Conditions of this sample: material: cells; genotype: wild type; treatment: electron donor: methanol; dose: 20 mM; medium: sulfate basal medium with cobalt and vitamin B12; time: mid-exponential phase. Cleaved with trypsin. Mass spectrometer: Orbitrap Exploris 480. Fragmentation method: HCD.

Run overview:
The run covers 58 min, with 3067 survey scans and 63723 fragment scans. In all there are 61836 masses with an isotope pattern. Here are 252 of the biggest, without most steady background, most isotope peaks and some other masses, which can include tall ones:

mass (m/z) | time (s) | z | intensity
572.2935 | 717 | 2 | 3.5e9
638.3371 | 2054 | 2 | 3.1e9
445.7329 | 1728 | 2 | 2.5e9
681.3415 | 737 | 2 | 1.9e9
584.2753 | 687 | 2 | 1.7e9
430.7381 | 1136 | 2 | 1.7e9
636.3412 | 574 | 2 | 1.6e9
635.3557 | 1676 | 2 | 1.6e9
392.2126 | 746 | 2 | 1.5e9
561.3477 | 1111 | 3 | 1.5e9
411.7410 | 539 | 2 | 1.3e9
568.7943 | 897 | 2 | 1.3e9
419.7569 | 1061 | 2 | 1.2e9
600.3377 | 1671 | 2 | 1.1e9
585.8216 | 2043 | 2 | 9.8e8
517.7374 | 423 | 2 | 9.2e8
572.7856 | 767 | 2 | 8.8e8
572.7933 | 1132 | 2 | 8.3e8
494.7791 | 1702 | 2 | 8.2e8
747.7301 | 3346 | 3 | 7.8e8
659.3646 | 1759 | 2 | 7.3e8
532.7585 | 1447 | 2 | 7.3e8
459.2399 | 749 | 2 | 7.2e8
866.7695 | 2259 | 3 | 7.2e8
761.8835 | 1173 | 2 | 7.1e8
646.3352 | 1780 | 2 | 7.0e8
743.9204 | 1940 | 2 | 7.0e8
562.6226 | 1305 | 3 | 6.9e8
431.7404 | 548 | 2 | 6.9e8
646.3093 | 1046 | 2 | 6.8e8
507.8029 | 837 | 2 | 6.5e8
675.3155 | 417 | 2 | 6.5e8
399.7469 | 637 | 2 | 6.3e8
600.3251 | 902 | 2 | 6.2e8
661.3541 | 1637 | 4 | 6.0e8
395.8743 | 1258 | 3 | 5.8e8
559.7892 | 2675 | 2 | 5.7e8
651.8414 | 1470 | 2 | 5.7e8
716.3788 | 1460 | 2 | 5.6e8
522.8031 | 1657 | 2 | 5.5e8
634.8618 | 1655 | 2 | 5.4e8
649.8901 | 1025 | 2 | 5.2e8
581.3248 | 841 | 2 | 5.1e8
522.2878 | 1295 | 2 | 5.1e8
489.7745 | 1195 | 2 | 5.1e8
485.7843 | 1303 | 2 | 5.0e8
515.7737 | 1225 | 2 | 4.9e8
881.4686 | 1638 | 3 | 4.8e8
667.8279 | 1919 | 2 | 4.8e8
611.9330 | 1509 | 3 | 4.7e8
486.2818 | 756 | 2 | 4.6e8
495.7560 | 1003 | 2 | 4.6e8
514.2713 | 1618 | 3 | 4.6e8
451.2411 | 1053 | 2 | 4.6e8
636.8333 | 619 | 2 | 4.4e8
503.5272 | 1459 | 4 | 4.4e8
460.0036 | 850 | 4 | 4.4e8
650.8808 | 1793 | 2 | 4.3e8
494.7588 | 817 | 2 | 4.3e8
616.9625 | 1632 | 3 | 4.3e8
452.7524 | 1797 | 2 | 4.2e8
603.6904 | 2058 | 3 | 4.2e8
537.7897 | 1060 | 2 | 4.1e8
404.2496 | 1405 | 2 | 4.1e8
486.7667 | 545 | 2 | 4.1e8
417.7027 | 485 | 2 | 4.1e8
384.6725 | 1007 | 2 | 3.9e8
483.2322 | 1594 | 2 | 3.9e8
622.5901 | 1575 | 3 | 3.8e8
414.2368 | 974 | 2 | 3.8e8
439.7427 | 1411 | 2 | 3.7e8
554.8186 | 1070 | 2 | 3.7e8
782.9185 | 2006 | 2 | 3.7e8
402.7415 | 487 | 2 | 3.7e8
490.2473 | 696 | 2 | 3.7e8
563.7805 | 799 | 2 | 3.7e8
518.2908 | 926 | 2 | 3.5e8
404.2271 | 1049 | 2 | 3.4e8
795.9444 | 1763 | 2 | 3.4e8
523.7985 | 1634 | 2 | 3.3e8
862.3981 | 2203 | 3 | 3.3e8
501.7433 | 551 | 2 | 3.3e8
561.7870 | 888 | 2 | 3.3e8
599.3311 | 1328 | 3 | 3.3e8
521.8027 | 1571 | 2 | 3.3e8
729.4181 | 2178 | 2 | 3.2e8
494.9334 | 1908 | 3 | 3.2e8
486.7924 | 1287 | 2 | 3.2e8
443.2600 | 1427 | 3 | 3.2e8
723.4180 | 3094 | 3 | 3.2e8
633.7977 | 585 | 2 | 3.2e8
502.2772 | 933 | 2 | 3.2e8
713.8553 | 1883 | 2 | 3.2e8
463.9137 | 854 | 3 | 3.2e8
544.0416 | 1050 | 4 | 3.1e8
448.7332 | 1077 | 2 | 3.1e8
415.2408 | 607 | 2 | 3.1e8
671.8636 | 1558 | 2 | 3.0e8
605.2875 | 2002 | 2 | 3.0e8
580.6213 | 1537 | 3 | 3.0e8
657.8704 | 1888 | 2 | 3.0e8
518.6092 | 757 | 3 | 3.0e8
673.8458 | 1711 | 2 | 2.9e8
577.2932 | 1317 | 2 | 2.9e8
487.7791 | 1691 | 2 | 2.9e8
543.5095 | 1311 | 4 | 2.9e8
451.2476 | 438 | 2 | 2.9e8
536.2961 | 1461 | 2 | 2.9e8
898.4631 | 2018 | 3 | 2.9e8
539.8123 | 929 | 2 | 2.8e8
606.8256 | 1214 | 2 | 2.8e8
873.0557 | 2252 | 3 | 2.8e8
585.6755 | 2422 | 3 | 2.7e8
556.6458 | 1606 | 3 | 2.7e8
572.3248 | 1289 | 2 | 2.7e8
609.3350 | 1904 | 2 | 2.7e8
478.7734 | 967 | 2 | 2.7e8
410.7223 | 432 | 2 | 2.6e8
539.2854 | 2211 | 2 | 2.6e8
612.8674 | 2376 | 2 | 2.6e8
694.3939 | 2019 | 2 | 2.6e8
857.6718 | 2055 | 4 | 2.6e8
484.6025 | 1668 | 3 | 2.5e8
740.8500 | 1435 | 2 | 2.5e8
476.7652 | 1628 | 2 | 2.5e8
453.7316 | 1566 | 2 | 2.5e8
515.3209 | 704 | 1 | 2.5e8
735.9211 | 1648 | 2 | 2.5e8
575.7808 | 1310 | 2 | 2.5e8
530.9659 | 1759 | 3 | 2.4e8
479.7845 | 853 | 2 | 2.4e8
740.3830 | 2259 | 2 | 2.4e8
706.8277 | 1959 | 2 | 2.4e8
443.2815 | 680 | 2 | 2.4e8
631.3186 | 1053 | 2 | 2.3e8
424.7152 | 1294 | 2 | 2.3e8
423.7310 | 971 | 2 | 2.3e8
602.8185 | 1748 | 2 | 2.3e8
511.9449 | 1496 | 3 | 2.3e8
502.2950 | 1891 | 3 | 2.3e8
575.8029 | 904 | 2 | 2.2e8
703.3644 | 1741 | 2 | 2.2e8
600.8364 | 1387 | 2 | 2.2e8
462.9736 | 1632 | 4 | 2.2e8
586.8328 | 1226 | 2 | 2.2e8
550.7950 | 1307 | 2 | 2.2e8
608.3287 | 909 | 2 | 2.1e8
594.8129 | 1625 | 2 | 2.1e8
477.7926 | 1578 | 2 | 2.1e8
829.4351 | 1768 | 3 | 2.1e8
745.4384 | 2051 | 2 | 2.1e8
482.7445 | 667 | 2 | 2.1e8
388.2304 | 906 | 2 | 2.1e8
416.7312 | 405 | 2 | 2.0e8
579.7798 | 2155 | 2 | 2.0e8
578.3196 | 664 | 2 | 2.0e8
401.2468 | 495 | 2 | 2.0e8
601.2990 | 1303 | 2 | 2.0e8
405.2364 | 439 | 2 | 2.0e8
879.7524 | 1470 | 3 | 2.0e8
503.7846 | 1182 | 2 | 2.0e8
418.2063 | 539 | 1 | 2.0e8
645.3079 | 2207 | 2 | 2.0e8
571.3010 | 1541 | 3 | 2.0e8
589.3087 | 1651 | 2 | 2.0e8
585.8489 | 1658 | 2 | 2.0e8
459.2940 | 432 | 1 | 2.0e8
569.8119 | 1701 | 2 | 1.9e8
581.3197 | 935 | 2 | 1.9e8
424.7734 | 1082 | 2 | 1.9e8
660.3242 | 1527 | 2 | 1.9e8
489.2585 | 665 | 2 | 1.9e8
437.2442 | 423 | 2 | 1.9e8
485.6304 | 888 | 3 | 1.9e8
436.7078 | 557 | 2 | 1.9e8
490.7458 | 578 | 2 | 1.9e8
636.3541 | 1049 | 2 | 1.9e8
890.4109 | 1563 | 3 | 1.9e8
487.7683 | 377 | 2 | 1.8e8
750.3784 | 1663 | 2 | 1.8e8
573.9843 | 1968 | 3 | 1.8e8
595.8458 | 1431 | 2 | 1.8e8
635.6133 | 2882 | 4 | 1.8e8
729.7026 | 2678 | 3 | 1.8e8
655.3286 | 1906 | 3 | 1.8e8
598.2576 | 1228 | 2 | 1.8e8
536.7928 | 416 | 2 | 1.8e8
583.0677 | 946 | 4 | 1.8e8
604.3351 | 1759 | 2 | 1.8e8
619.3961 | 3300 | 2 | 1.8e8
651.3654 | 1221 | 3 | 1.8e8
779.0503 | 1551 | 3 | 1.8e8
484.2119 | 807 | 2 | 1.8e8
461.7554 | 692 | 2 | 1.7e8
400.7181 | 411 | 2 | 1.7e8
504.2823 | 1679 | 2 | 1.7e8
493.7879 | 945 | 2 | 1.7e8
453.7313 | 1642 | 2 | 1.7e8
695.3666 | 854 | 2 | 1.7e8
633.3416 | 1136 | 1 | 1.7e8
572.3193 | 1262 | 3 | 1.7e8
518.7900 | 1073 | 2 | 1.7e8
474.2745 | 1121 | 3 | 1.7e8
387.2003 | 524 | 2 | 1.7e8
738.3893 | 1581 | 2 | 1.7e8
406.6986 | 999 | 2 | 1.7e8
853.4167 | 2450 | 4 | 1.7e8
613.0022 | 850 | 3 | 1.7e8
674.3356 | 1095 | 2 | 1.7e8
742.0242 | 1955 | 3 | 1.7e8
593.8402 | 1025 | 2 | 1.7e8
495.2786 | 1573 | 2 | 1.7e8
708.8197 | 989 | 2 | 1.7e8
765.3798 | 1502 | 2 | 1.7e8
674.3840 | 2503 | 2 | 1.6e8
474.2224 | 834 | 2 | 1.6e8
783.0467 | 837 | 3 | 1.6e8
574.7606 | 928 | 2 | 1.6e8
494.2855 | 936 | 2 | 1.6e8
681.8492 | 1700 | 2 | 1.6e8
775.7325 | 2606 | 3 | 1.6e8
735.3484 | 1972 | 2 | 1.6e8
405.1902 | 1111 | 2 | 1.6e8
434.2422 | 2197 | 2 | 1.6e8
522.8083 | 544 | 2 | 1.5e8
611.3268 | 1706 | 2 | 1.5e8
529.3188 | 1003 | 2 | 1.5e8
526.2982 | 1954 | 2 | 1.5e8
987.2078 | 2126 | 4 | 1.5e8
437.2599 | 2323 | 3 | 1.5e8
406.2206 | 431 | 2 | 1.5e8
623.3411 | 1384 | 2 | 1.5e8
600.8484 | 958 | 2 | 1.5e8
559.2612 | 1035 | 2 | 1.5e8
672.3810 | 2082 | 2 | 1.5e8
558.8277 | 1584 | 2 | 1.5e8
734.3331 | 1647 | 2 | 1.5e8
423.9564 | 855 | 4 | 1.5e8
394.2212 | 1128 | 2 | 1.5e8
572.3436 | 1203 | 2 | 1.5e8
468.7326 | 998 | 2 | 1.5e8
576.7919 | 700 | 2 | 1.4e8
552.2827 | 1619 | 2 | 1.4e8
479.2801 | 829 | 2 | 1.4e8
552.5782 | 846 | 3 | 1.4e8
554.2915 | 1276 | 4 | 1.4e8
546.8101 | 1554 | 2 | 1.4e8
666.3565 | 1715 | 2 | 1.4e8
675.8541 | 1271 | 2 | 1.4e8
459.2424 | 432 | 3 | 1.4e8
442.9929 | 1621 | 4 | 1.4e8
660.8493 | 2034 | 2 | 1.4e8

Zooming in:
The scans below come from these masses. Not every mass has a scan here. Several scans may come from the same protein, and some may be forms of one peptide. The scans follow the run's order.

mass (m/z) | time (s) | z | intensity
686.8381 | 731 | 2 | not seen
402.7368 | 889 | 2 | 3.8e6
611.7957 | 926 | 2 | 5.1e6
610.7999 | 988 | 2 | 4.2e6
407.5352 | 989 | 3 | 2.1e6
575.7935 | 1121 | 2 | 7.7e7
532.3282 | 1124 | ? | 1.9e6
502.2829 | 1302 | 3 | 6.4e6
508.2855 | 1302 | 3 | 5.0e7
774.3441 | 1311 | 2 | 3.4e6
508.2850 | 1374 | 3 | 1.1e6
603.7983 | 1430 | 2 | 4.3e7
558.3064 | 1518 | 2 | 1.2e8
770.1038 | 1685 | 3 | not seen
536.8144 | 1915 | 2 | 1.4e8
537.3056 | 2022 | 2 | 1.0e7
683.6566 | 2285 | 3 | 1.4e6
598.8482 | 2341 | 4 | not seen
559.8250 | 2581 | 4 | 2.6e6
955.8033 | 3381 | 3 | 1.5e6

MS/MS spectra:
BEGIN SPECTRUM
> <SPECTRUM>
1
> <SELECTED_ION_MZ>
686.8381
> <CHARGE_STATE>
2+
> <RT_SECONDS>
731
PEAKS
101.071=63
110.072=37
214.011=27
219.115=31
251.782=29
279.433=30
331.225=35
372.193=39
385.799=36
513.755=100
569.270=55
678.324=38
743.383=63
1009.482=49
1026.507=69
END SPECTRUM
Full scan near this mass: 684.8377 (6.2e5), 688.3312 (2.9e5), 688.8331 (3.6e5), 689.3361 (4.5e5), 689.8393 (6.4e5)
Top candidate: FAQPGEPGEERR
Confidence in the match: fairly confident
Other possibilities: none found
Protein: GTPase Obg (obg, A0A4P6HJ29, Solidesulfovibrio carbinolicus)
Ions assigned: 101.071 = immonium Q, 219.115 = b2, 331.225 = y2, 372.193 = y6++, 513.755 = y9++, 569.270 = y10-NH3++, 678.324 = parent-NH3++, 743.383 = y6, 1009.482 = y9-NH3, 1026.507 = y9

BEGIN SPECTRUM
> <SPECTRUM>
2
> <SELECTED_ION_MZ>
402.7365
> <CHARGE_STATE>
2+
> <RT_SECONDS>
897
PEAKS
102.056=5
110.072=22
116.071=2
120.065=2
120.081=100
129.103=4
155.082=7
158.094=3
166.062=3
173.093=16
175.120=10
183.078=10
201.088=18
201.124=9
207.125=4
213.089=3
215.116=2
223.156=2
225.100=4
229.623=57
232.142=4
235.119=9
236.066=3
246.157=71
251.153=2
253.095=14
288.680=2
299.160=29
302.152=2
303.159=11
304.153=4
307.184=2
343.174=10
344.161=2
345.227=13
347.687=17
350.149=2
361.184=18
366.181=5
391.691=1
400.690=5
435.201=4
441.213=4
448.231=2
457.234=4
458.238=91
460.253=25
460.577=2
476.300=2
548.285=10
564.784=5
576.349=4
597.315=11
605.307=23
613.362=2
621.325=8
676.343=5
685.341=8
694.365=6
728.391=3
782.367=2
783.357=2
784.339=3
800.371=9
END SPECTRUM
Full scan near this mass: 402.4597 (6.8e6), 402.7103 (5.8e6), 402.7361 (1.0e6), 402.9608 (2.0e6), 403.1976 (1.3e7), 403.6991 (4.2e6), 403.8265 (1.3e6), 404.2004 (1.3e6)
Top candidate: none found

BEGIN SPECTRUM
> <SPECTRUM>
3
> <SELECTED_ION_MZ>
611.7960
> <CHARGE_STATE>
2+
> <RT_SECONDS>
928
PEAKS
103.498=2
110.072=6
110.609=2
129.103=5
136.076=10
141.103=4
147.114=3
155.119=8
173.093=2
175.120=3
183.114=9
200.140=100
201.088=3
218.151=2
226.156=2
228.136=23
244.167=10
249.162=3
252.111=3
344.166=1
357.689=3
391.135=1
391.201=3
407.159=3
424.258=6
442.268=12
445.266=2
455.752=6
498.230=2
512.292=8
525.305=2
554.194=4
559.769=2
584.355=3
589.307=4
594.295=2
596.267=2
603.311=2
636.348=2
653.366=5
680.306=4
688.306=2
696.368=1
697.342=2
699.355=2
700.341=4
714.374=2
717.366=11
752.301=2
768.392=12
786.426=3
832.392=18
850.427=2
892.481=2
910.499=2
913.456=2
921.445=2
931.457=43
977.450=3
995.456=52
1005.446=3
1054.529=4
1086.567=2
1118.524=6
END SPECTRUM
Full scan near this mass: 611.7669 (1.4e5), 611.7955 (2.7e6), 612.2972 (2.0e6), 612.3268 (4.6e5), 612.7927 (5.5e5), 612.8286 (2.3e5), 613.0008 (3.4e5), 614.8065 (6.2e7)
Top candidate: NIYDQM(+15.99)PTPK
Confidence in the match: confident
Other possibilities: none found
Protein: NADH-quinone oxidoreductase subunit B (C3Y92_19025, A0A4P6HUP2, Solidesulfovibrio carbinolicus)
Ions assigned: 129.103 = y1-H2O, 136.076 = immonium Y, 147.114 = y1, 200.140 = a2, 226.156 = y2-H2O, 228.136 = b2, 244.167 = y2, 391.201 = b3, 407.159 = int YDQ, 424.258 = y4-H2O, 442.268 = y4, 498.230 = y8++, 525.305 = y5-CH4SO, 554.194 = int YDQM(+15.99), 589.307 = y5, 653.366 = y6-CH4SO, 699.355 = y6-H2O, 700.341 = y6-NH3, 717.366 = y6, 768.392 = y7-CH4SO, 832.392 = y7, 931.457 = y8-CH4SO, 977.450 = y8-H2O, 995.456 = y8

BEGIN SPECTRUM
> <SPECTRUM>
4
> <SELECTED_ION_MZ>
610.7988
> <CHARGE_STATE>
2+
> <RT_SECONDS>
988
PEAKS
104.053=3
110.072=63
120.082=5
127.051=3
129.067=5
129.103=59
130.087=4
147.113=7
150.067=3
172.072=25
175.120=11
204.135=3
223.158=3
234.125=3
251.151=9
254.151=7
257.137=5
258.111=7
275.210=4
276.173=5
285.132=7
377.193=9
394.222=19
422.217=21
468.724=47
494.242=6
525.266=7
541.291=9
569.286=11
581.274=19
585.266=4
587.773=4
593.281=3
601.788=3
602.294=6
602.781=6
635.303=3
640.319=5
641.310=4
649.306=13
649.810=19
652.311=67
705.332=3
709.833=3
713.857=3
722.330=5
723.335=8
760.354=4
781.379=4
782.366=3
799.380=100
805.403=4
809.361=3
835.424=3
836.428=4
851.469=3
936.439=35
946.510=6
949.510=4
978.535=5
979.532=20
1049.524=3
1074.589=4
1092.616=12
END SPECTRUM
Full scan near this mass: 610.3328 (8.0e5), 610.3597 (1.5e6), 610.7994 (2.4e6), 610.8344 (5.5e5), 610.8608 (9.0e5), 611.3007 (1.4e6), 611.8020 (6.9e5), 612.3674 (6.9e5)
Top candidate: GNLHFASSTMR
Confidence in the match: confident
Other possibilities: none found
Protein: GTPase Obg (obg, A0A4P6HJ29, Solidesulfovibrio carbinolicus)
Ions assigned: 104.053 = immonium M, 110.072 = immonium H, 120.082 = immonium F, 172.072 = b2, 175.120 = y1, 223.158 = int LH-CO, 251.151 = int LH, 394.222 = a4, 422.217 = b4, 468.724 = y8++, 494.242 = y4, 525.266 = y9++, 541.291 = a5, 569.286 = b5, 581.274 = y5, 601.788 = parent-H2O++, 640.319 = b6, 652.311 = y6, 799.380 = y7, 936.439 = y8, 1049.524 = y9

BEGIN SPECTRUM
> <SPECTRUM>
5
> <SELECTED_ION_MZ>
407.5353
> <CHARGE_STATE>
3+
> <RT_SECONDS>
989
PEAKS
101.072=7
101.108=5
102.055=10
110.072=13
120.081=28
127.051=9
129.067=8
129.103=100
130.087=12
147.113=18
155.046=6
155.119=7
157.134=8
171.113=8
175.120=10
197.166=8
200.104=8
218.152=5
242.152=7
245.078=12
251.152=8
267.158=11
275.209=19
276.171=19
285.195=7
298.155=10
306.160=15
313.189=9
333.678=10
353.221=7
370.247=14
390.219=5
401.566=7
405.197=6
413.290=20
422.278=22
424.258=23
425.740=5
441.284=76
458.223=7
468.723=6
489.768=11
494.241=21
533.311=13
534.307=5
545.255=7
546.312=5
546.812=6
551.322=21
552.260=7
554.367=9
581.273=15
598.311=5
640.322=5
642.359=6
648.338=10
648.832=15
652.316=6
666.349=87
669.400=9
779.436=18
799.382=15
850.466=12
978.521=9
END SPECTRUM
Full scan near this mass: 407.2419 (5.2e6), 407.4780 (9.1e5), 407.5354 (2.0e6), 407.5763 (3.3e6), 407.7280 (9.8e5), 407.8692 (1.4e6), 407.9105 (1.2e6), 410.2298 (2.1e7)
The same neutral mass as scan 4, at another charge and at about the same time. The peaks in common include that scan's b6, y1, y4, y5, y6, y7 and y8++.
Top candidate: GNLHFASSTMR
Confidence in the match: confident
Other possibilities: none found
Protein: GTPase Obg (obg, A0A4P6HJ29, Solidesulfovibrio carbinolicus)
Ions assigned: 110.072 = immonium H, 120.081 = immonium F, 155.046 = b2-NH3, 175.120 = y1, 306.160 = y2, 458.223 = b9++, 468.723 = y8++, 494.241 = y4, 552.260 = b5-NH3, 581.273 = y5, 640.322 = b6, 652.316 = y6, 799.382 = y7

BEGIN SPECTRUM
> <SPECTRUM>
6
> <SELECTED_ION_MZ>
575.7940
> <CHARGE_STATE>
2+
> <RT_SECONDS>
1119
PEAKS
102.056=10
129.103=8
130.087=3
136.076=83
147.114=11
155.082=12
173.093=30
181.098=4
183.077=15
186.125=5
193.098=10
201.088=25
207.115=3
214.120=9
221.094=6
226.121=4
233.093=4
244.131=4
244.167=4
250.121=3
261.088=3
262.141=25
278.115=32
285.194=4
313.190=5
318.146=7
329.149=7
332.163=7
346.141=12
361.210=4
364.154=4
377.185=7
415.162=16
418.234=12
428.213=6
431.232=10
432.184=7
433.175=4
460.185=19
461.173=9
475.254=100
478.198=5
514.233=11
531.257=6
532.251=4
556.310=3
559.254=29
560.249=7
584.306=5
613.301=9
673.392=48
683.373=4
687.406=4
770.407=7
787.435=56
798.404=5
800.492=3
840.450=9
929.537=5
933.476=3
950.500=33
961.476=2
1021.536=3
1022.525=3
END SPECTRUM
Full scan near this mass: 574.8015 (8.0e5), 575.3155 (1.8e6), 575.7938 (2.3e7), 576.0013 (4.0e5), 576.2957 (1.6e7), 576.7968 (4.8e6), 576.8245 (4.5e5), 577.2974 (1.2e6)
Top candidate: EAYNVVGGVDK
Confidence in the match: confident
Other possibilities: none found
Protein: NADH-quinone oxidoreductase subunit B (C3Y92_19025, A0A4P6HUP2, Solidesulfovibrio carbinolicus)
Ions assigned: 102.056 = a1, 129.103 = y1-H2O, 130.087 = y1-NH3, 136.076 = immonium Y, 147.114 = y1, 173.093 = a2, 183.077 = b2-H2O, 186.125 = int NV-CO, 201.088 = b2, 214.120 = int NV, 244.131 = y2-H2O, 250.121 = int YN-CO, 262.141 = y2, 278.115 = int YN, 313.190 = int NVV, 329.149 = int GGVD, 346.141 = b3-H2O, 361.210 = y3, 364.154 = b3, 377.185 = int YNV, 418.234 = y4, 460.185 = b4-H2O, 461.173 = b4-NH3, 475.254 = y5, 478.198 = b4, 556.310 = y6-H2O, 559.254 = b5-H2O, 673.392 = y7, 770.407 = y8-NH3, 787.435 = y8, 933.476 = y9-NH3, 950.500 = y9, 1021.536 = y10

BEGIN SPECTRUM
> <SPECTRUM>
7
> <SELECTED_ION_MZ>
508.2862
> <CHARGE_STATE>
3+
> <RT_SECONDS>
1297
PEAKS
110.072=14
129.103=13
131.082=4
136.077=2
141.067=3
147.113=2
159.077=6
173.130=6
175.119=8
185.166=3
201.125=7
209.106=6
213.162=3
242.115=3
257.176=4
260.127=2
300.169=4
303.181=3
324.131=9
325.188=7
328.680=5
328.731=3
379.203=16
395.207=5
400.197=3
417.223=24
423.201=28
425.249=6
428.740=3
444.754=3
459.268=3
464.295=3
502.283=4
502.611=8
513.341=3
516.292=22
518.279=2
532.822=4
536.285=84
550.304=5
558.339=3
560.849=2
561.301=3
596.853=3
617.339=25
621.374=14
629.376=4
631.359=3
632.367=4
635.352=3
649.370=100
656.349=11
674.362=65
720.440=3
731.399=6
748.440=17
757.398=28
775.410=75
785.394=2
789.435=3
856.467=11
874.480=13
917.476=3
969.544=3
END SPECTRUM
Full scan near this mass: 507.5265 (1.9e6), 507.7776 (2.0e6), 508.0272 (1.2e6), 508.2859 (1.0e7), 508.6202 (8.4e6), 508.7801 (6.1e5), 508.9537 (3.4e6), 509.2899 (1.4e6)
Top candidate: HADVLLVTGTVNQR
Confidence in the match: confident
Other possibilities: none found
Protein: NADH-quinone oxidoreductase subunit B (C3Y92_19025, A0A4P6HUP2, Solidesulfovibrio carbinolicus)
Ions assigned: 110.072 = immonium H, 131.082 = int TG-CO, 141.067 = int TG-H2O, 159.077 = int TG, 173.130 = int VT-CO, 175.119 = y1, 185.166 = int VL-CO, 201.125 = int VT, 209.106 = b2, 213.162 = int VL, 242.115 = int TGT-H2O, 260.127 = int TGT, 300.169 = y5-H2O++, 303.181 = y2, 324.131 = b3, 325.188 = b6++, 328.680 = y6-H2O++, 379.203 = y7-H2O++, 395.207 = a4, 400.197 = y3-NH3, 417.223 = y3, 423.201 = b4, 425.249 = b8++, 428.740 = y8-H2O++, 444.754 = b9-H2O++, 502.283 = parent-H2O+++, 502.611 = parent-NH3+++, 516.292 = y4, 518.279 = b5-H2O, 536.285 = b5, 617.339 = y5, 621.374 = a6, 631.359 = b6-H2O, 649.370 = b6, 656.349 = y6-H2O, 674.362 = y6, 720.440 = a7, 748.440 = b7, 757.398 = y7-H2O, 775.410 = y7, 856.467 = y8-H2O, 874.480 = y8, 969.544 = y9-H2O

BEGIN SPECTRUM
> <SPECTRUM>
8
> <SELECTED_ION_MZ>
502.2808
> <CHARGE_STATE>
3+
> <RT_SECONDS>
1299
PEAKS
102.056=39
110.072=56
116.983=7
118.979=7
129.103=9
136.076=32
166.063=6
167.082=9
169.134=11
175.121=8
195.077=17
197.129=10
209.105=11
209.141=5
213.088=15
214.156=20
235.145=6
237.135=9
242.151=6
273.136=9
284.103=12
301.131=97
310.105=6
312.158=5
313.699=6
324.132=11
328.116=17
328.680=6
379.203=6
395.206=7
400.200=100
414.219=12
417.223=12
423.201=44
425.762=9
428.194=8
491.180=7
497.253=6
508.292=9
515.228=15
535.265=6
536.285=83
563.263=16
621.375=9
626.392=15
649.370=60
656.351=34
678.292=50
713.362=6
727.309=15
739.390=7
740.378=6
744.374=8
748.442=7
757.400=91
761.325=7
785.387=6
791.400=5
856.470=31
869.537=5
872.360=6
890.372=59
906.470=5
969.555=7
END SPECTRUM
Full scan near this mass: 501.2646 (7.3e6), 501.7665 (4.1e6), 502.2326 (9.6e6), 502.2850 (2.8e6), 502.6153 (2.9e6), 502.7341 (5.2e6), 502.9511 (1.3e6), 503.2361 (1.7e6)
Relative to scan 7, this peptide measures about 18.02 Da lighter. Shared peaks include that scan's b2, b3, b4, b5, b6, b7, y1 and y3. Moved by the same mass: that scan's y6 to 656.351, y7 to 757.400, y8 to 856.470.
Top candidate: HADVLLVTGT(-18.01)VNQR
Confidence in the match: fairly confident
Other possibilities: none found
Protein: NADH-quinone oxidoreductase subunit B (C3Y92_19025, A0A4P6HUP2, Solidesulfovibrio carbinolicus)
Ions assigned: 110.072 = immonium H, 175.121 = y1, 209.105 = b2, 324.132 = b3, 328.680 = y6++, 379.203 = y7++, 395.206 = a4, 400.200 = y3-NH3, 417.223 = y3, 423.201 = b4, 508.292 = a5, 536.285 = b5, 621.375 = a6, 649.370 = b6, 656.351 = y6, 739.390 = y7-H2O, 740.378 = y7-NH3, 748.442 = b7, 757.400 = y7, 856.470 = y8, 969.555 = y9

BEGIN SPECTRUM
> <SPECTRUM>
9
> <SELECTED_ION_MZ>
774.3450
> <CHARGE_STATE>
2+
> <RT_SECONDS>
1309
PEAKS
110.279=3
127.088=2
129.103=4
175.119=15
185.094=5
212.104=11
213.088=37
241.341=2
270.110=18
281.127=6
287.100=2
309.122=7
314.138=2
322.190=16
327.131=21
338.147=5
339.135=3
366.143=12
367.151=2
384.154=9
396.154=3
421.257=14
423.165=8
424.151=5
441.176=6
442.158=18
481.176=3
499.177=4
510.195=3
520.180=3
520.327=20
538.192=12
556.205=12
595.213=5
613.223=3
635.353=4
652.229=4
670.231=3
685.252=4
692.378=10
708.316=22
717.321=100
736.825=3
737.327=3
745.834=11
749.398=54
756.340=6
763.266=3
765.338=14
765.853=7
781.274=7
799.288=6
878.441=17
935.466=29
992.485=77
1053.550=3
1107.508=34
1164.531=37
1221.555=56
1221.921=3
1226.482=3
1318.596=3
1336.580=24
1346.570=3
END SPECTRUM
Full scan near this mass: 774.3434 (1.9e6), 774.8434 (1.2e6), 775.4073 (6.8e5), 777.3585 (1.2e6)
Top candidate: GGPDGGDGGEGGDVVFR
Confidence in the match: confident
Other possibilities: none found
Protein: GTPase Obg (obg, A0A4P6HJ29, Solidesulfovibrio carbinolicus)
Ions assigned: 175.119 = y1, 185.094 = int PD-CO, 212.104 = b3, 213.088 = int PD, 270.110 = int GPD, 287.100 = int GGDG, 309.122 = b4-H2O, 322.190 = y2, 327.131 = b4, 366.143 = b5-H2O, 384.154 = b5, 421.257 = y3, 423.165 = b6-H2O, 441.176 = b6, 442.158 = int PDGGD, 499.177 = int PDGGDG, 520.327 = y4, 538.192 = b7-H2O, 556.205 = b7, 595.213 = b8-H2O, 613.223 = b8, 635.353 = y5, 652.229 = b9-H2O, 692.378 = y6, 708.316 = y15-H2O++, 717.321 = y15++, 736.825 = y16-H2O++, 737.327 = y16-NH3++, 745.834 = y16++, 749.398 = y7, 765.338 = parent-H2O++, 781.274 = b10-H2O, 799.288 = b10, 878.441 = y8, 935.466 = y9, 992.485 = y10, 1107.508 = y11, 1164.531 = y12, 1221.555 = y13, 1336.580 = y14

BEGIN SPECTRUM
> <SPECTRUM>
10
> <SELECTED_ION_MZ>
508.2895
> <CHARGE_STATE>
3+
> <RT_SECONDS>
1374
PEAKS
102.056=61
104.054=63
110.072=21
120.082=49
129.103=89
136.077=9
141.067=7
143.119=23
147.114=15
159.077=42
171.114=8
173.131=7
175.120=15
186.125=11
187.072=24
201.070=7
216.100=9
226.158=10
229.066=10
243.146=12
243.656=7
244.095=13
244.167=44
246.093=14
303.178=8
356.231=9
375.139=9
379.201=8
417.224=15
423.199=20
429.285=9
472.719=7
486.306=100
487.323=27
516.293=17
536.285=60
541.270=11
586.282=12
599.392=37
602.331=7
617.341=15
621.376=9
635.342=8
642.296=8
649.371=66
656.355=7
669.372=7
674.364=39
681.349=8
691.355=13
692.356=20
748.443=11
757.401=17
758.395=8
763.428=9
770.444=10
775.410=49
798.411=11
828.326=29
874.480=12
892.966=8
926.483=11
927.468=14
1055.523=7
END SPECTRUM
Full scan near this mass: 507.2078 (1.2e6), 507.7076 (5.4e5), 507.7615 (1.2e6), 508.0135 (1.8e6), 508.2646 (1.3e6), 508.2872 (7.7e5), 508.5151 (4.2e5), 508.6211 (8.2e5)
Same precursor as scan 7. Shared peaks include scan 7's y1, y2, y3, y4, y5, y6, y7 and y8.
Top candidate: HADVLLVTGTVNQR
Confidence in the match: fairly confident
Other possibilities: none found
Protein: NADH-quinone oxidoreductase subunit B (C3Y92_19025, A0A4P6HUP2, Solidesulfovibrio carbinolicus)
Ions assigned: 110.072 = immonium H, 175.120 = y1, 303.178 = y2, 379.201 = y7-H2O++, 417.224 = y3, 423.199 = b4, 516.293 = y4, 536.285 = b5, 602.331 = b12-NH3++, 617.341 = y5, 621.376 = a6, 649.371 = b6, 656.355 = y6-H2O, 674.364 = y6, 748.443 = b7, 757.401 = y7-H2O, 775.410 = y7, 874.480 = y8

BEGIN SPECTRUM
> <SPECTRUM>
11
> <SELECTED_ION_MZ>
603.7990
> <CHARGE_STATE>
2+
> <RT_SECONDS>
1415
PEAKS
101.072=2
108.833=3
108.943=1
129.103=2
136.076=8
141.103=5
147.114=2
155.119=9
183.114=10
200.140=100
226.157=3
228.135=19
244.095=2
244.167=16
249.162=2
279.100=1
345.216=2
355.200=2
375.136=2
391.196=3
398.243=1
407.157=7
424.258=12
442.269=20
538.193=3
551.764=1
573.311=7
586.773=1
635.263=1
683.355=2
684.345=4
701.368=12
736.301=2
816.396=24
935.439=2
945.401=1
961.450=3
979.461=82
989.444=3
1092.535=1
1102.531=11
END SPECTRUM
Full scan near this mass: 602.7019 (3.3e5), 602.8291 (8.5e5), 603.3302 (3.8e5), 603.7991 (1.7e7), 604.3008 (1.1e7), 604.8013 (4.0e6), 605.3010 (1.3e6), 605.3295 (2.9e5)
Against scan 3, this peptide measures about 15.99 Da lighter. Recurring here: scan 3's b2, b3, y1, y2 and y4. Shifted by that mass: scan 3's y5 to 573.311, y6 to 701.368, y7 to 816.396, y8 to 979.461.
Top candidate: NIYDQMPTPK
Confidence in the match: confident
Other possibilities: none found
Protein: NADH-quinone oxidoreductase subunit B (C3Y92_19025, A0A4P6HUP2, Solidesulfovibrio carbinolicus)
Ions assigned: 101.072 = immonium Q, 129.103 = y1-H2O, 136.076 = immonium Y, 147.114 = y1, 200.140 = a2, 226.157 = y2-H2O, 228.135 = b2, 244.095 = int DQ, 244.167 = y2, 279.100 = int YD, 345.216 = y3, 375.136 = int DQM, 391.196 = b3, 407.157 = int YDQ, 424.258 = y4-H2O, 442.269 = y4, 573.311 = y5, 683.355 = y6-H2O, 684.345 = y6-NH3, 701.368 = y6, 816.396 = y7, 961.450 = y8-H2O, 979.461 = y8, 1092.535 = y9

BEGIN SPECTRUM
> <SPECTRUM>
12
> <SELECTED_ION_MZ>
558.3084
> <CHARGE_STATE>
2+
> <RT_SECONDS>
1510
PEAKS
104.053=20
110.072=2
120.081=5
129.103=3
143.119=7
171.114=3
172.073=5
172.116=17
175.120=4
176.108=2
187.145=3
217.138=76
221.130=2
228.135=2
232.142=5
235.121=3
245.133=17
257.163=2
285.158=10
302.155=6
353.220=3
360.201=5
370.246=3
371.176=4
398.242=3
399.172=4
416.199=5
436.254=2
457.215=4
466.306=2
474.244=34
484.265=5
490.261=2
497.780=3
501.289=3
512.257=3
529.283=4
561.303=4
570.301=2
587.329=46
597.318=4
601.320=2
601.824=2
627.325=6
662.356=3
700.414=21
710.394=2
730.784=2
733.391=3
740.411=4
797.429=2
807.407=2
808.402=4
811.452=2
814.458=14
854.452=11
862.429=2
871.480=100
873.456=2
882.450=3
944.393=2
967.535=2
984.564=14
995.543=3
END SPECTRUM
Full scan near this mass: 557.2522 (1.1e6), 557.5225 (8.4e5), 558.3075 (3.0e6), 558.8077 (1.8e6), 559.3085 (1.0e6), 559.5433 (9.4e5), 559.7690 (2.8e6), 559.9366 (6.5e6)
Top candidate: MLGNLINQGR
Confidence in the match: confident
Other possibilities: none found
Protein: NADH-quinone oxidoreductase subunit B (C3Y92_19025, A0A4P6HUP2, Solidesulfovibrio carbinolicus)
Ions assigned: 104.053 = immonium M, 143.119 = int LG-CO, 171.114 = int LG, 172.073 = int GN, 175.120 = y1, 217.138 = a2, 228.135 = int NL, 232.142 = y2, 245.133 = b2, 285.158 = int LGN, 302.155 = b3, 360.201 = y3, 398.242 = int LGNL, 399.172 = b4-NH3, 416.199 = b4, 457.215 = y4-NH3, 474.244 = y4, 501.289 = a5, 512.257 = b5-NH3, 529.283 = b5, 570.301 = y5-NH3, 587.329 = y5, 700.414 = y6, 797.429 = y7-NH3, 814.458 = y7, 854.452 = y8-NH3, 871.480 = y8, 967.535 = y9-NH3, 984.564 = y9

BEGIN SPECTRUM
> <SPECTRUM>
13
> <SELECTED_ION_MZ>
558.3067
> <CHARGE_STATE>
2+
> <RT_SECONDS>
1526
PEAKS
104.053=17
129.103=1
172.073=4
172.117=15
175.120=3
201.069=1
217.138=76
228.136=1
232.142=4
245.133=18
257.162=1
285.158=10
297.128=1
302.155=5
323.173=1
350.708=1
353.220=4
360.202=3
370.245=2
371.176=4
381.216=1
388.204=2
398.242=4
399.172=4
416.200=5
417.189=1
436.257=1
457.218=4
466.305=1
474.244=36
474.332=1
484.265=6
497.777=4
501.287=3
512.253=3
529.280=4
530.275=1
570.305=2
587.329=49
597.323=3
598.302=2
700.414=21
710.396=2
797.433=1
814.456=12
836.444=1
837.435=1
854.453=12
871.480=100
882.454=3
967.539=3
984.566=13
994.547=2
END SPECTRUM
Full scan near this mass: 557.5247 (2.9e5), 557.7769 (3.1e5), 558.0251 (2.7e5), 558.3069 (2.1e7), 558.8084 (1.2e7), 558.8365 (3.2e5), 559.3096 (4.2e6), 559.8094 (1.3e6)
Same precursor as scan 12 and at about the same time. Recurring here: scan 12's y2, y3, y4, y5, y6, y7, y8 and y9.
Top candidate: MLGNLINQGR
Confidence in the match: confident
Other possibilities: none found
Protein: NADH-quinone oxidoreductase subunit B (C3Y92_19025, A0A4P6HUP2, Solidesulfovibrio carbinolicus)
Ions assigned: 104.053 = immonium M, 172.073 = int GN, 175.120 = y1, 217.138 = a2, 228.136 = int NL, 232.142 = y2, 245.133 = b2, 285.158 = int LGN, 302.155 = b3, 350.708 = y6++, 360.202 = y3, 388.204 = a4, 398.242 = int LGNL, 399.172 = b4-NH3, 416.200 = b4, 457.218 = y4-NH3, 474.244 = y4, 501.287 = a5, 512.253 = b5-NH3, 529.280 = b5, 570.305 = y5-NH3, 587.329 = y5, 700.414 = y6, 797.433 = y7-NH3, 814.456 = y7, 854.453 = y8-NH3, 871.480 = y8, 967.539 = y9-NH3, 984.566 = y9

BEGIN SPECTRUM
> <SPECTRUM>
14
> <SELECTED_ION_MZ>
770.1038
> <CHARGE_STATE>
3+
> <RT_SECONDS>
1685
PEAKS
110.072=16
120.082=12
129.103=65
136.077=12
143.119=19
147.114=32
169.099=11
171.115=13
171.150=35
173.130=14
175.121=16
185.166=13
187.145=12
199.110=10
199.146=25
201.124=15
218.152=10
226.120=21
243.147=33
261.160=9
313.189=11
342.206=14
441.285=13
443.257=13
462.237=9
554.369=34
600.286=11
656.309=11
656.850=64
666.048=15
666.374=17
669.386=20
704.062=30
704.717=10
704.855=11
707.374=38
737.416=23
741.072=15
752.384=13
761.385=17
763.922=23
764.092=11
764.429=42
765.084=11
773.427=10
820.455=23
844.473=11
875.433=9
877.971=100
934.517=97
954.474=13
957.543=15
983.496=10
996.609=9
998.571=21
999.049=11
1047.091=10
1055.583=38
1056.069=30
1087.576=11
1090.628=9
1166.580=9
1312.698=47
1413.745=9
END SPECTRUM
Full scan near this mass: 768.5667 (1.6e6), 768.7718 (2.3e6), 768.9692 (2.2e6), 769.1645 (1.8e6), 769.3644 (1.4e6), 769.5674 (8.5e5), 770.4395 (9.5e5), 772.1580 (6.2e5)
Top candidate: VVNKIDLLTPEELAERQAAAK
Confidence in the match: confident
Other possibilities: none found
Protein: GTPase Obg (obg, A0A4P6HJ29, Solidesulfovibrio carbinolicus)
Ions assigned: 129.103 = y1-H2O, 147.114 = y1, 171.115 = int TP-CO, 171.150 = a2, 199.110 = int TP, 199.146 = b2, 201.124 = y2-NH3, 218.152 = y2, 243.147 = int NK, 313.189 = b3, 342.206 = int IDL, 441.285 = b4, 554.369 = b5, 656.850 = y12++, 666.048 = y18+++, 704.062 = y19+++, 707.374 = y13++, 763.922 = y14++, 764.092 = parent-H2O+++, 764.429 = parent-NH3+++, 773.427 = y7, 820.455 = y15++, 844.473 = y8, 877.971 = y16++, 934.517 = y17++, 957.543 = y9, 996.609 = b9, 998.571 = y18++, 1055.583 = y19++, 1312.698 = y12, 1413.745 = y13

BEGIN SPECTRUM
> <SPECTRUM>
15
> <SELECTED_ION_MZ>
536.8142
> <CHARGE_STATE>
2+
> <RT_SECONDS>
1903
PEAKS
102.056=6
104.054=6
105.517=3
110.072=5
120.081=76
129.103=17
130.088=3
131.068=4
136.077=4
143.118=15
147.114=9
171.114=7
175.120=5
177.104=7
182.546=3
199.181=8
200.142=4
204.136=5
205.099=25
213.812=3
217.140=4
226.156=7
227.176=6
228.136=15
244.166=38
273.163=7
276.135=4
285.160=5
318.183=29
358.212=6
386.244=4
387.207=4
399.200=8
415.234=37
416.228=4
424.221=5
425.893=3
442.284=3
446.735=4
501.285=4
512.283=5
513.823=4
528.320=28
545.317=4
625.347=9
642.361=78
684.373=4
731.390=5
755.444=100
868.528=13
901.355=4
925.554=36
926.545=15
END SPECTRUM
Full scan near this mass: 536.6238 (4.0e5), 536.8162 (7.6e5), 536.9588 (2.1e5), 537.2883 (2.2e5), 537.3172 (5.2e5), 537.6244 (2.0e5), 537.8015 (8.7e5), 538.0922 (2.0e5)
Top candidate: FGILNIGNPK
Confidence in the match: confident
Other possibilities: none found
Protein: NADH-quinone oxidoreductase subunit B (C3Y92_19025, A0A4P6HUP2, Solidesulfovibrio carbinolicus)
Ions assigned: 120.081 = immonium F, 129.103 = y1-H2O, 130.088 = y1-NH3, 143.118 = int GI-CO, 147.114 = y1, 171.114 = int GI, 177.104 = a2, 199.181 = int IL-CO, 200.142 = int LN-CO, 205.099 = b2, 226.156 = y2-H2O, 227.176 = int IL, 228.136 = int LN, 244.166 = y2, 285.160 = int NIG, 318.183 = b3, 358.212 = y3, 399.200 = int NIGN, 415.234 = y4, 528.320 = y5, 545.317 = b5, 625.347 = y6-NH3, 642.361 = y6, 755.444 = y7, 868.528 = y8, 925.554 = y9

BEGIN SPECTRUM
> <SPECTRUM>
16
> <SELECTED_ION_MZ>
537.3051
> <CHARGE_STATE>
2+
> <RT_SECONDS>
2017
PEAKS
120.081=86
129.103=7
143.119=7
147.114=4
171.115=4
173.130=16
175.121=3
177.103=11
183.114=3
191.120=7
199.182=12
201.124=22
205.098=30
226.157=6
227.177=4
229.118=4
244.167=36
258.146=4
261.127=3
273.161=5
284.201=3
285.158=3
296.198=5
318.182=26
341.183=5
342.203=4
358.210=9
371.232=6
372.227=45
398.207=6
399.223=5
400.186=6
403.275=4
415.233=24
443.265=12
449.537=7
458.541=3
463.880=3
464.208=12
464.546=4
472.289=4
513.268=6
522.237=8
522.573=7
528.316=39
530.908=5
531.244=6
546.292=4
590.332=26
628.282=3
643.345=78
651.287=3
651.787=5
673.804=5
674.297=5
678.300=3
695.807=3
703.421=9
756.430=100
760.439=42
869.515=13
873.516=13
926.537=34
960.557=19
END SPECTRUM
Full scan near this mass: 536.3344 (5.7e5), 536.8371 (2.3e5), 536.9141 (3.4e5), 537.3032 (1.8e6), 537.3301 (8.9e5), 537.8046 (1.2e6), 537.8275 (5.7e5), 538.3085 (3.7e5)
Against scan 15, the neutral mass is about 0.98 Da heavier. Shared peaks include scan 15's b2, b3, y1, y2, y3, y4 and y5. Shifted by that mass: scan 15's b5 to 546.292, y6 to 643.345, y7 to 756.430, y8 to 869.515, y9 to 926.537.
Top candidate: FGILN(+0.98)IGNPK
Confidence in the match: confident
Other possibilities: none found
Protein: NADH-quinone oxidoreductase subunit B (C3Y92_19025, A0A4P6HUP2, Solidesulfovibrio carbinolicus)
Ions assigned: 120.081 = immonium F, 129.103 = y1-H2O, 143.119 = int GI-CO, 147.114 = y1, 171.115 = int GI, 177.103 = a2, 199.182 = int IL-CO, 201.124 = int LN(+0.98)-CO, 205.098 = b2, 226.157 = y2-H2O, 227.177 = int IL, 229.118 = int LN(+0.98), 244.167 = y2, 285.158 = int IGN, 318.182 = b3, 341.183 = y3-NH3, 342.203 = int ILN(+0.98), 358.210 = y3, 398.207 = y4-NH3, 399.223 = int GILN(+0.98), 400.186 = int N(+0.98)IGN, 415.233 = y4, 528.316 = y5, 546.292 = b5, 643.345 = y6, 756.430 = y7, 869.515 = y8, 926.537 = y9

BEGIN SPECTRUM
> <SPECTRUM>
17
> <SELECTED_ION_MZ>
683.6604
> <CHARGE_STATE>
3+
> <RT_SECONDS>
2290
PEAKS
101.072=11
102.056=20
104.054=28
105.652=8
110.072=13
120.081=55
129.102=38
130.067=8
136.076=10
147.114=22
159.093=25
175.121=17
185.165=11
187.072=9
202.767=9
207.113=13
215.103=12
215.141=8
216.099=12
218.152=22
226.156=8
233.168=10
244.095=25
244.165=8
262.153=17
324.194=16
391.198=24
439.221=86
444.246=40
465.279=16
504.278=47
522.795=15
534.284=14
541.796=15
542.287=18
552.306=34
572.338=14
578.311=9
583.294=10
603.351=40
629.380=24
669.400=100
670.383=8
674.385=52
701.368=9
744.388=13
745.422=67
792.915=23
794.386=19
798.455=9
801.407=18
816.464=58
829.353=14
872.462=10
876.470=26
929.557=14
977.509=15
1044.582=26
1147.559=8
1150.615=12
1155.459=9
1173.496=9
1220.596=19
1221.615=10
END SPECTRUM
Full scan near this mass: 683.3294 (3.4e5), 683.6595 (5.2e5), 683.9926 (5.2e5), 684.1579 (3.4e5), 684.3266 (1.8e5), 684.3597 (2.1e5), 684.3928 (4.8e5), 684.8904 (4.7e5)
Top candidate: no reliable match
Several fragments fit a peptide of similar m/z: NEWANNVGGETMAAVIESR (3+, m/z 683.33): 175.121 = y1, 244.095 = b2, 262.153 = y2, 504.278 = y4, 674.385 = y6, 745.422 = y7, 977.509 = y9, 1220.596 = y12

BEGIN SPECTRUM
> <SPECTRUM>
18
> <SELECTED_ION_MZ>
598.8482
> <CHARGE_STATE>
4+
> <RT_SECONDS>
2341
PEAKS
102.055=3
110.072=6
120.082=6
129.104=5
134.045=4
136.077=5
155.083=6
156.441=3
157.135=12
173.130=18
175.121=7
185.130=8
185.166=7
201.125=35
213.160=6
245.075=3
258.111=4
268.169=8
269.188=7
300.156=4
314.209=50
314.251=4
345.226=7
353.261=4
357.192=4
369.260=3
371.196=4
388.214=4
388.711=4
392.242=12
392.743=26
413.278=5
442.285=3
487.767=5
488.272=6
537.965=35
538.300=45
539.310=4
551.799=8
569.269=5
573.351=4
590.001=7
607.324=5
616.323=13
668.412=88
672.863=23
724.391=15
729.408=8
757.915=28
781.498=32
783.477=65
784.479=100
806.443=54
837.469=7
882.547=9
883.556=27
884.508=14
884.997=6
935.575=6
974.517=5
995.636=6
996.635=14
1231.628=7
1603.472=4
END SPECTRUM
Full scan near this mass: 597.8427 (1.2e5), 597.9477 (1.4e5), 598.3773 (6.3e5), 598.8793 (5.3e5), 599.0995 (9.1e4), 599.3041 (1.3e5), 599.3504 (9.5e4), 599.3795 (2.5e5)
Top candidate: RLVLADIPGLIEGAHLGQGLGHR
Confidence in the match: confident
Other possibilities: none found
Protein: GTPase Obg (obg, A0A4P6HJ29, Solidesulfovibrio carbinolicus)
Ions assigned: 102.055 = immonium E, 110.072 = immonium H, 175.121 = y1, 258.111 = int EGA, 268.169 = int IPG, 300.156 = int LAD, 369.260 = b3, 371.196 = int IEGA, 487.767 = y9++, 488.272 = y9++ iso1, 537.965 = y16+++, 538.300 = y16+++ iso1, 539.310 = y5, 551.799 = y11++, 607.324 = y12-H2O++, 616.323 = y12++, 668.412 = b6, 672.863 = y13++, 724.391 = y7, 729.408 = y14++, 757.915 = y15++, 781.498 = b7, 806.443 = y16++, 837.469 = y8, 935.575 = b9, 974.517 = y9, 1231.628 = y12
Probable second peptide in the scan: SLIVPLVEGLR (2+, m/z 598.38): 201.125 = b2, 314.209 = b3, 345.226 = y3, 413.278 = b4, 783.477 = y7, 882.547 = y8

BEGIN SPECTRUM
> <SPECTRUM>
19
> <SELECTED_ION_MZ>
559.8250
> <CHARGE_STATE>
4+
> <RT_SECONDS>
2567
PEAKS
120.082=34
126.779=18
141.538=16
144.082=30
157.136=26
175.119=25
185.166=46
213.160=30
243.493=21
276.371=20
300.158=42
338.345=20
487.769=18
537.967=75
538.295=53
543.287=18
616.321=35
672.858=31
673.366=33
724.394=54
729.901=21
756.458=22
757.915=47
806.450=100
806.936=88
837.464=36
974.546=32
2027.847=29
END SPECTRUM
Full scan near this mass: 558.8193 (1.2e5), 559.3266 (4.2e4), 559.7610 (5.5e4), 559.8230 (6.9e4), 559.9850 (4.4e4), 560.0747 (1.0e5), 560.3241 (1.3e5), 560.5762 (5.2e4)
Compared with scan 18, the neutral mass is about 156.09 Da lighter. Shared peaks include that scan's y7, y8, y9++, y12++, y13++, y15++, y16++ and y16+++. Moved by the same mass: scan 18's b3 to 213.160 (b2 here).
Top candidate: LVLADIPGLIEGAHLGQGLGHR
Confidence in the match: fairly confident
Other possibilities: none found
Protein: GTPase Obg (obg, A0A4P6HJ29, Solidesulfovibrio carbinolicus)
Ions assigned: 175.119 = y1, 185.166 = a2, 213.160 = b2, 300.158 = int LAD, 487.769 = y9++, 537.967 = y16+++, 543.287 = y11-NH3++, 616.321 = y12++, 672.858 = y13++, 724.394 = y7, 757.915 = y15++, 806.450 = y16++, 837.464 = y8, 974.546 = y9

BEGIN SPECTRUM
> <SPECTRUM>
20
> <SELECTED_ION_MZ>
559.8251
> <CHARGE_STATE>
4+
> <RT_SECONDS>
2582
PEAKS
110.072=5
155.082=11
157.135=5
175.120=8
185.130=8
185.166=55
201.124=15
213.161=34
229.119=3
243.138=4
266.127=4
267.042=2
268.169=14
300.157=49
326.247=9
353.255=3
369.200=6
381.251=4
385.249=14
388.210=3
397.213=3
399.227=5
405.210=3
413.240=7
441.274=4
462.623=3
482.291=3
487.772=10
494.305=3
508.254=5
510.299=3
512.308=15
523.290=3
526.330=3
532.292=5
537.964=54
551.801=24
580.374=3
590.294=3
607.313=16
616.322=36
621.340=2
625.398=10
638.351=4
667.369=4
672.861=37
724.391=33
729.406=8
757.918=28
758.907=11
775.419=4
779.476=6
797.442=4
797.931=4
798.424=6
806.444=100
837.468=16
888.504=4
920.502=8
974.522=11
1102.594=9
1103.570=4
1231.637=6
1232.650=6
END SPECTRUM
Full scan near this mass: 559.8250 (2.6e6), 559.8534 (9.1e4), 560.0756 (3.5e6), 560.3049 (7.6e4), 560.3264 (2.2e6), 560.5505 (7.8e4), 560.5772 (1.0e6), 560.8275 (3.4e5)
The same precursor as scan 19 and at about the same time. Shared peaks include that scan's y7, y8, y9++, y12++, y13++, y15++, y16++ and y16+++.
Top candidate: LVLADIPGLIEGAHLGQGLGHR
Confidence in the match: confident
Other possibilities: none found
Protein: GTPase Obg (obg, A0A4P6HJ29, Solidesulfovibrio carbinolicus)
Ions assigned: 110.072 = immonium H, 155.082 = int PG, 157.135 = int LA-CO, 175.120 = y1, 185.130 = int LA, 185.166 = a2, 201.124 = int DI-CO, 213.161 = b2, 229.119 = int DI, 243.138 = int IE, 266.127 = int GAH, 268.169 = int IPG, 300.157 = int LAD, 326.247 = b3, 369.200 = y3, 381.251 = int IPGL, 397.213 = int ADIP, 399.227 = int VLAD, 413.240 = int LADI, 482.291 = y4, 487.772 = y9++, 494.305 = b5-H2O, 510.299 = int PGLIE, 512.308 = b5, 523.290 = y10++, 537.964 = y16+++, 551.801 = y11++, 607.313 = y12-H2O++, 616.322 = y12++, 625.398 = b6, 667.369 = y6, 672.861 = y13++, 724.391 = y7, 729.406 = y14++, 757.918 = y15++, 779.476 = b8, 797.442 = y16-H2O++, 797.931 = y16-NH3++, 806.444 = y16++, 837.468 = y8, 920.502 = y18++, 1102.594 = y11, 1231.637 = y12, 1232.650 = y12 iso1

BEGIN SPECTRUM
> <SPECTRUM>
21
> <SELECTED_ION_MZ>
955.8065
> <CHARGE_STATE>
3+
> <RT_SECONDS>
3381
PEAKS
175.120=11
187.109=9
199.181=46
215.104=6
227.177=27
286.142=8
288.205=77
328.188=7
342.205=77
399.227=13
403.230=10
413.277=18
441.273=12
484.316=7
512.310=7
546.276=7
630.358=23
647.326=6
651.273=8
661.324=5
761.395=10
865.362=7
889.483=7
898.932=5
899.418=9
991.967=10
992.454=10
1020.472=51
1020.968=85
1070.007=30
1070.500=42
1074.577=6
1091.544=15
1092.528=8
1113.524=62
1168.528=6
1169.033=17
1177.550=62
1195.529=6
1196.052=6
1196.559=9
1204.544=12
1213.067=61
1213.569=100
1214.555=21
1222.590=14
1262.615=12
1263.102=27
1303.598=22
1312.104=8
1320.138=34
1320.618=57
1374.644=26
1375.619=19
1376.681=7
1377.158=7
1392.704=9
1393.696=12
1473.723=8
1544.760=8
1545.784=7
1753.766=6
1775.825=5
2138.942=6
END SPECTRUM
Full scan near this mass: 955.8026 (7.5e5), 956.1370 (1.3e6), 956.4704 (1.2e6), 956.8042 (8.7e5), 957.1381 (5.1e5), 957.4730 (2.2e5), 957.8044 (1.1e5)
Top candidate: no peptide assigned

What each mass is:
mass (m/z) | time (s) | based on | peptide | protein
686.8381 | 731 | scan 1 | FAQPGEPGEERR | obg
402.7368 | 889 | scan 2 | unlabelled | -
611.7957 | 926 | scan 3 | NIYDQM(+15.99)PTPK | NADH-quinone oxidoreductase subunit B (A0A4P6HUP2)
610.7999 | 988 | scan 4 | GNLHFASSTMR | obg
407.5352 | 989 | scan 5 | GNLHFASSTMR | obg
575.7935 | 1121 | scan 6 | EAYNVVGGVDK | NADH-quinone oxidoreductase subunit B (A0A4P6HUP2)
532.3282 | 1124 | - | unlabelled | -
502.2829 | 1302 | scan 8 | HADVLLVTGT(-18.01)VNQR | NADH-quinone oxidoreductase subunit B (A0A4P6HUP2)
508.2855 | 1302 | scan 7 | HADVLLVTGTVNQR | NADH-quinone oxidoreductase subunit B (A0A4P6HUP2)
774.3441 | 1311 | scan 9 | GGPDGGDGGEGGDVVFR | obg
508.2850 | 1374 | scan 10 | HADVLLVTGTVNQR | NADH-quinone oxidoreductase subunit B (A0A4P6HUP2)
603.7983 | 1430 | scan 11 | NIYDQMPTPK | NADH-quinone oxidoreductase subunit B (A0A4P6HUP2)
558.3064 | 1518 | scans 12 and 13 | MLGNLINQGR | NADH-quinone oxidoreductase subunit B (A0A4P6HUP2)
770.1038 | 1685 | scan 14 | VVNKIDLLTPEELAERQAAAK | obg
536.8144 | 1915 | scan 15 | FGILNIGNPK | NADH-quinone oxidoreductase subunit B (A0A4P6HUP2)
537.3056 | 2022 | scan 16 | FGILN(+0.98)IGNPK | NADH-quinone oxidoreductase subunit B (A0A4P6HUP2)
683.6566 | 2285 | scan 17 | unlabelled | -
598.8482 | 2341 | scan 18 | RLVLADIPGLIEGAHLGQGLGHR | obg
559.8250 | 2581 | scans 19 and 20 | LVLADIPGLIEGAHLGQGLGHR | obg
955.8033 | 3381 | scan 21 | unlabelled | -

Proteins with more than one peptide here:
- Scans 1, 4, 5, 9, 14, 18, 19 and 20: 6 peptides of GTPase Obg (obg, A0A4P6HJ29, Solidesulfovibrio carbinolicus). These scans cover residues 32-48, 172-182, 186-197, 255-277 and 328-348 of its 398 residues.
- Scans 3, 6, 7, 8, 10, 11, 12, 13, 15 and 16: 5 peptides of NADH-quinone oxidoreductase subunit B (C3Y92_19025, A0A4P6HUP2, Solidesulfovibrio carbinolicus). These scans cover residues 1-10, 44-67, 74-83 and 100-110 of its 147 residues.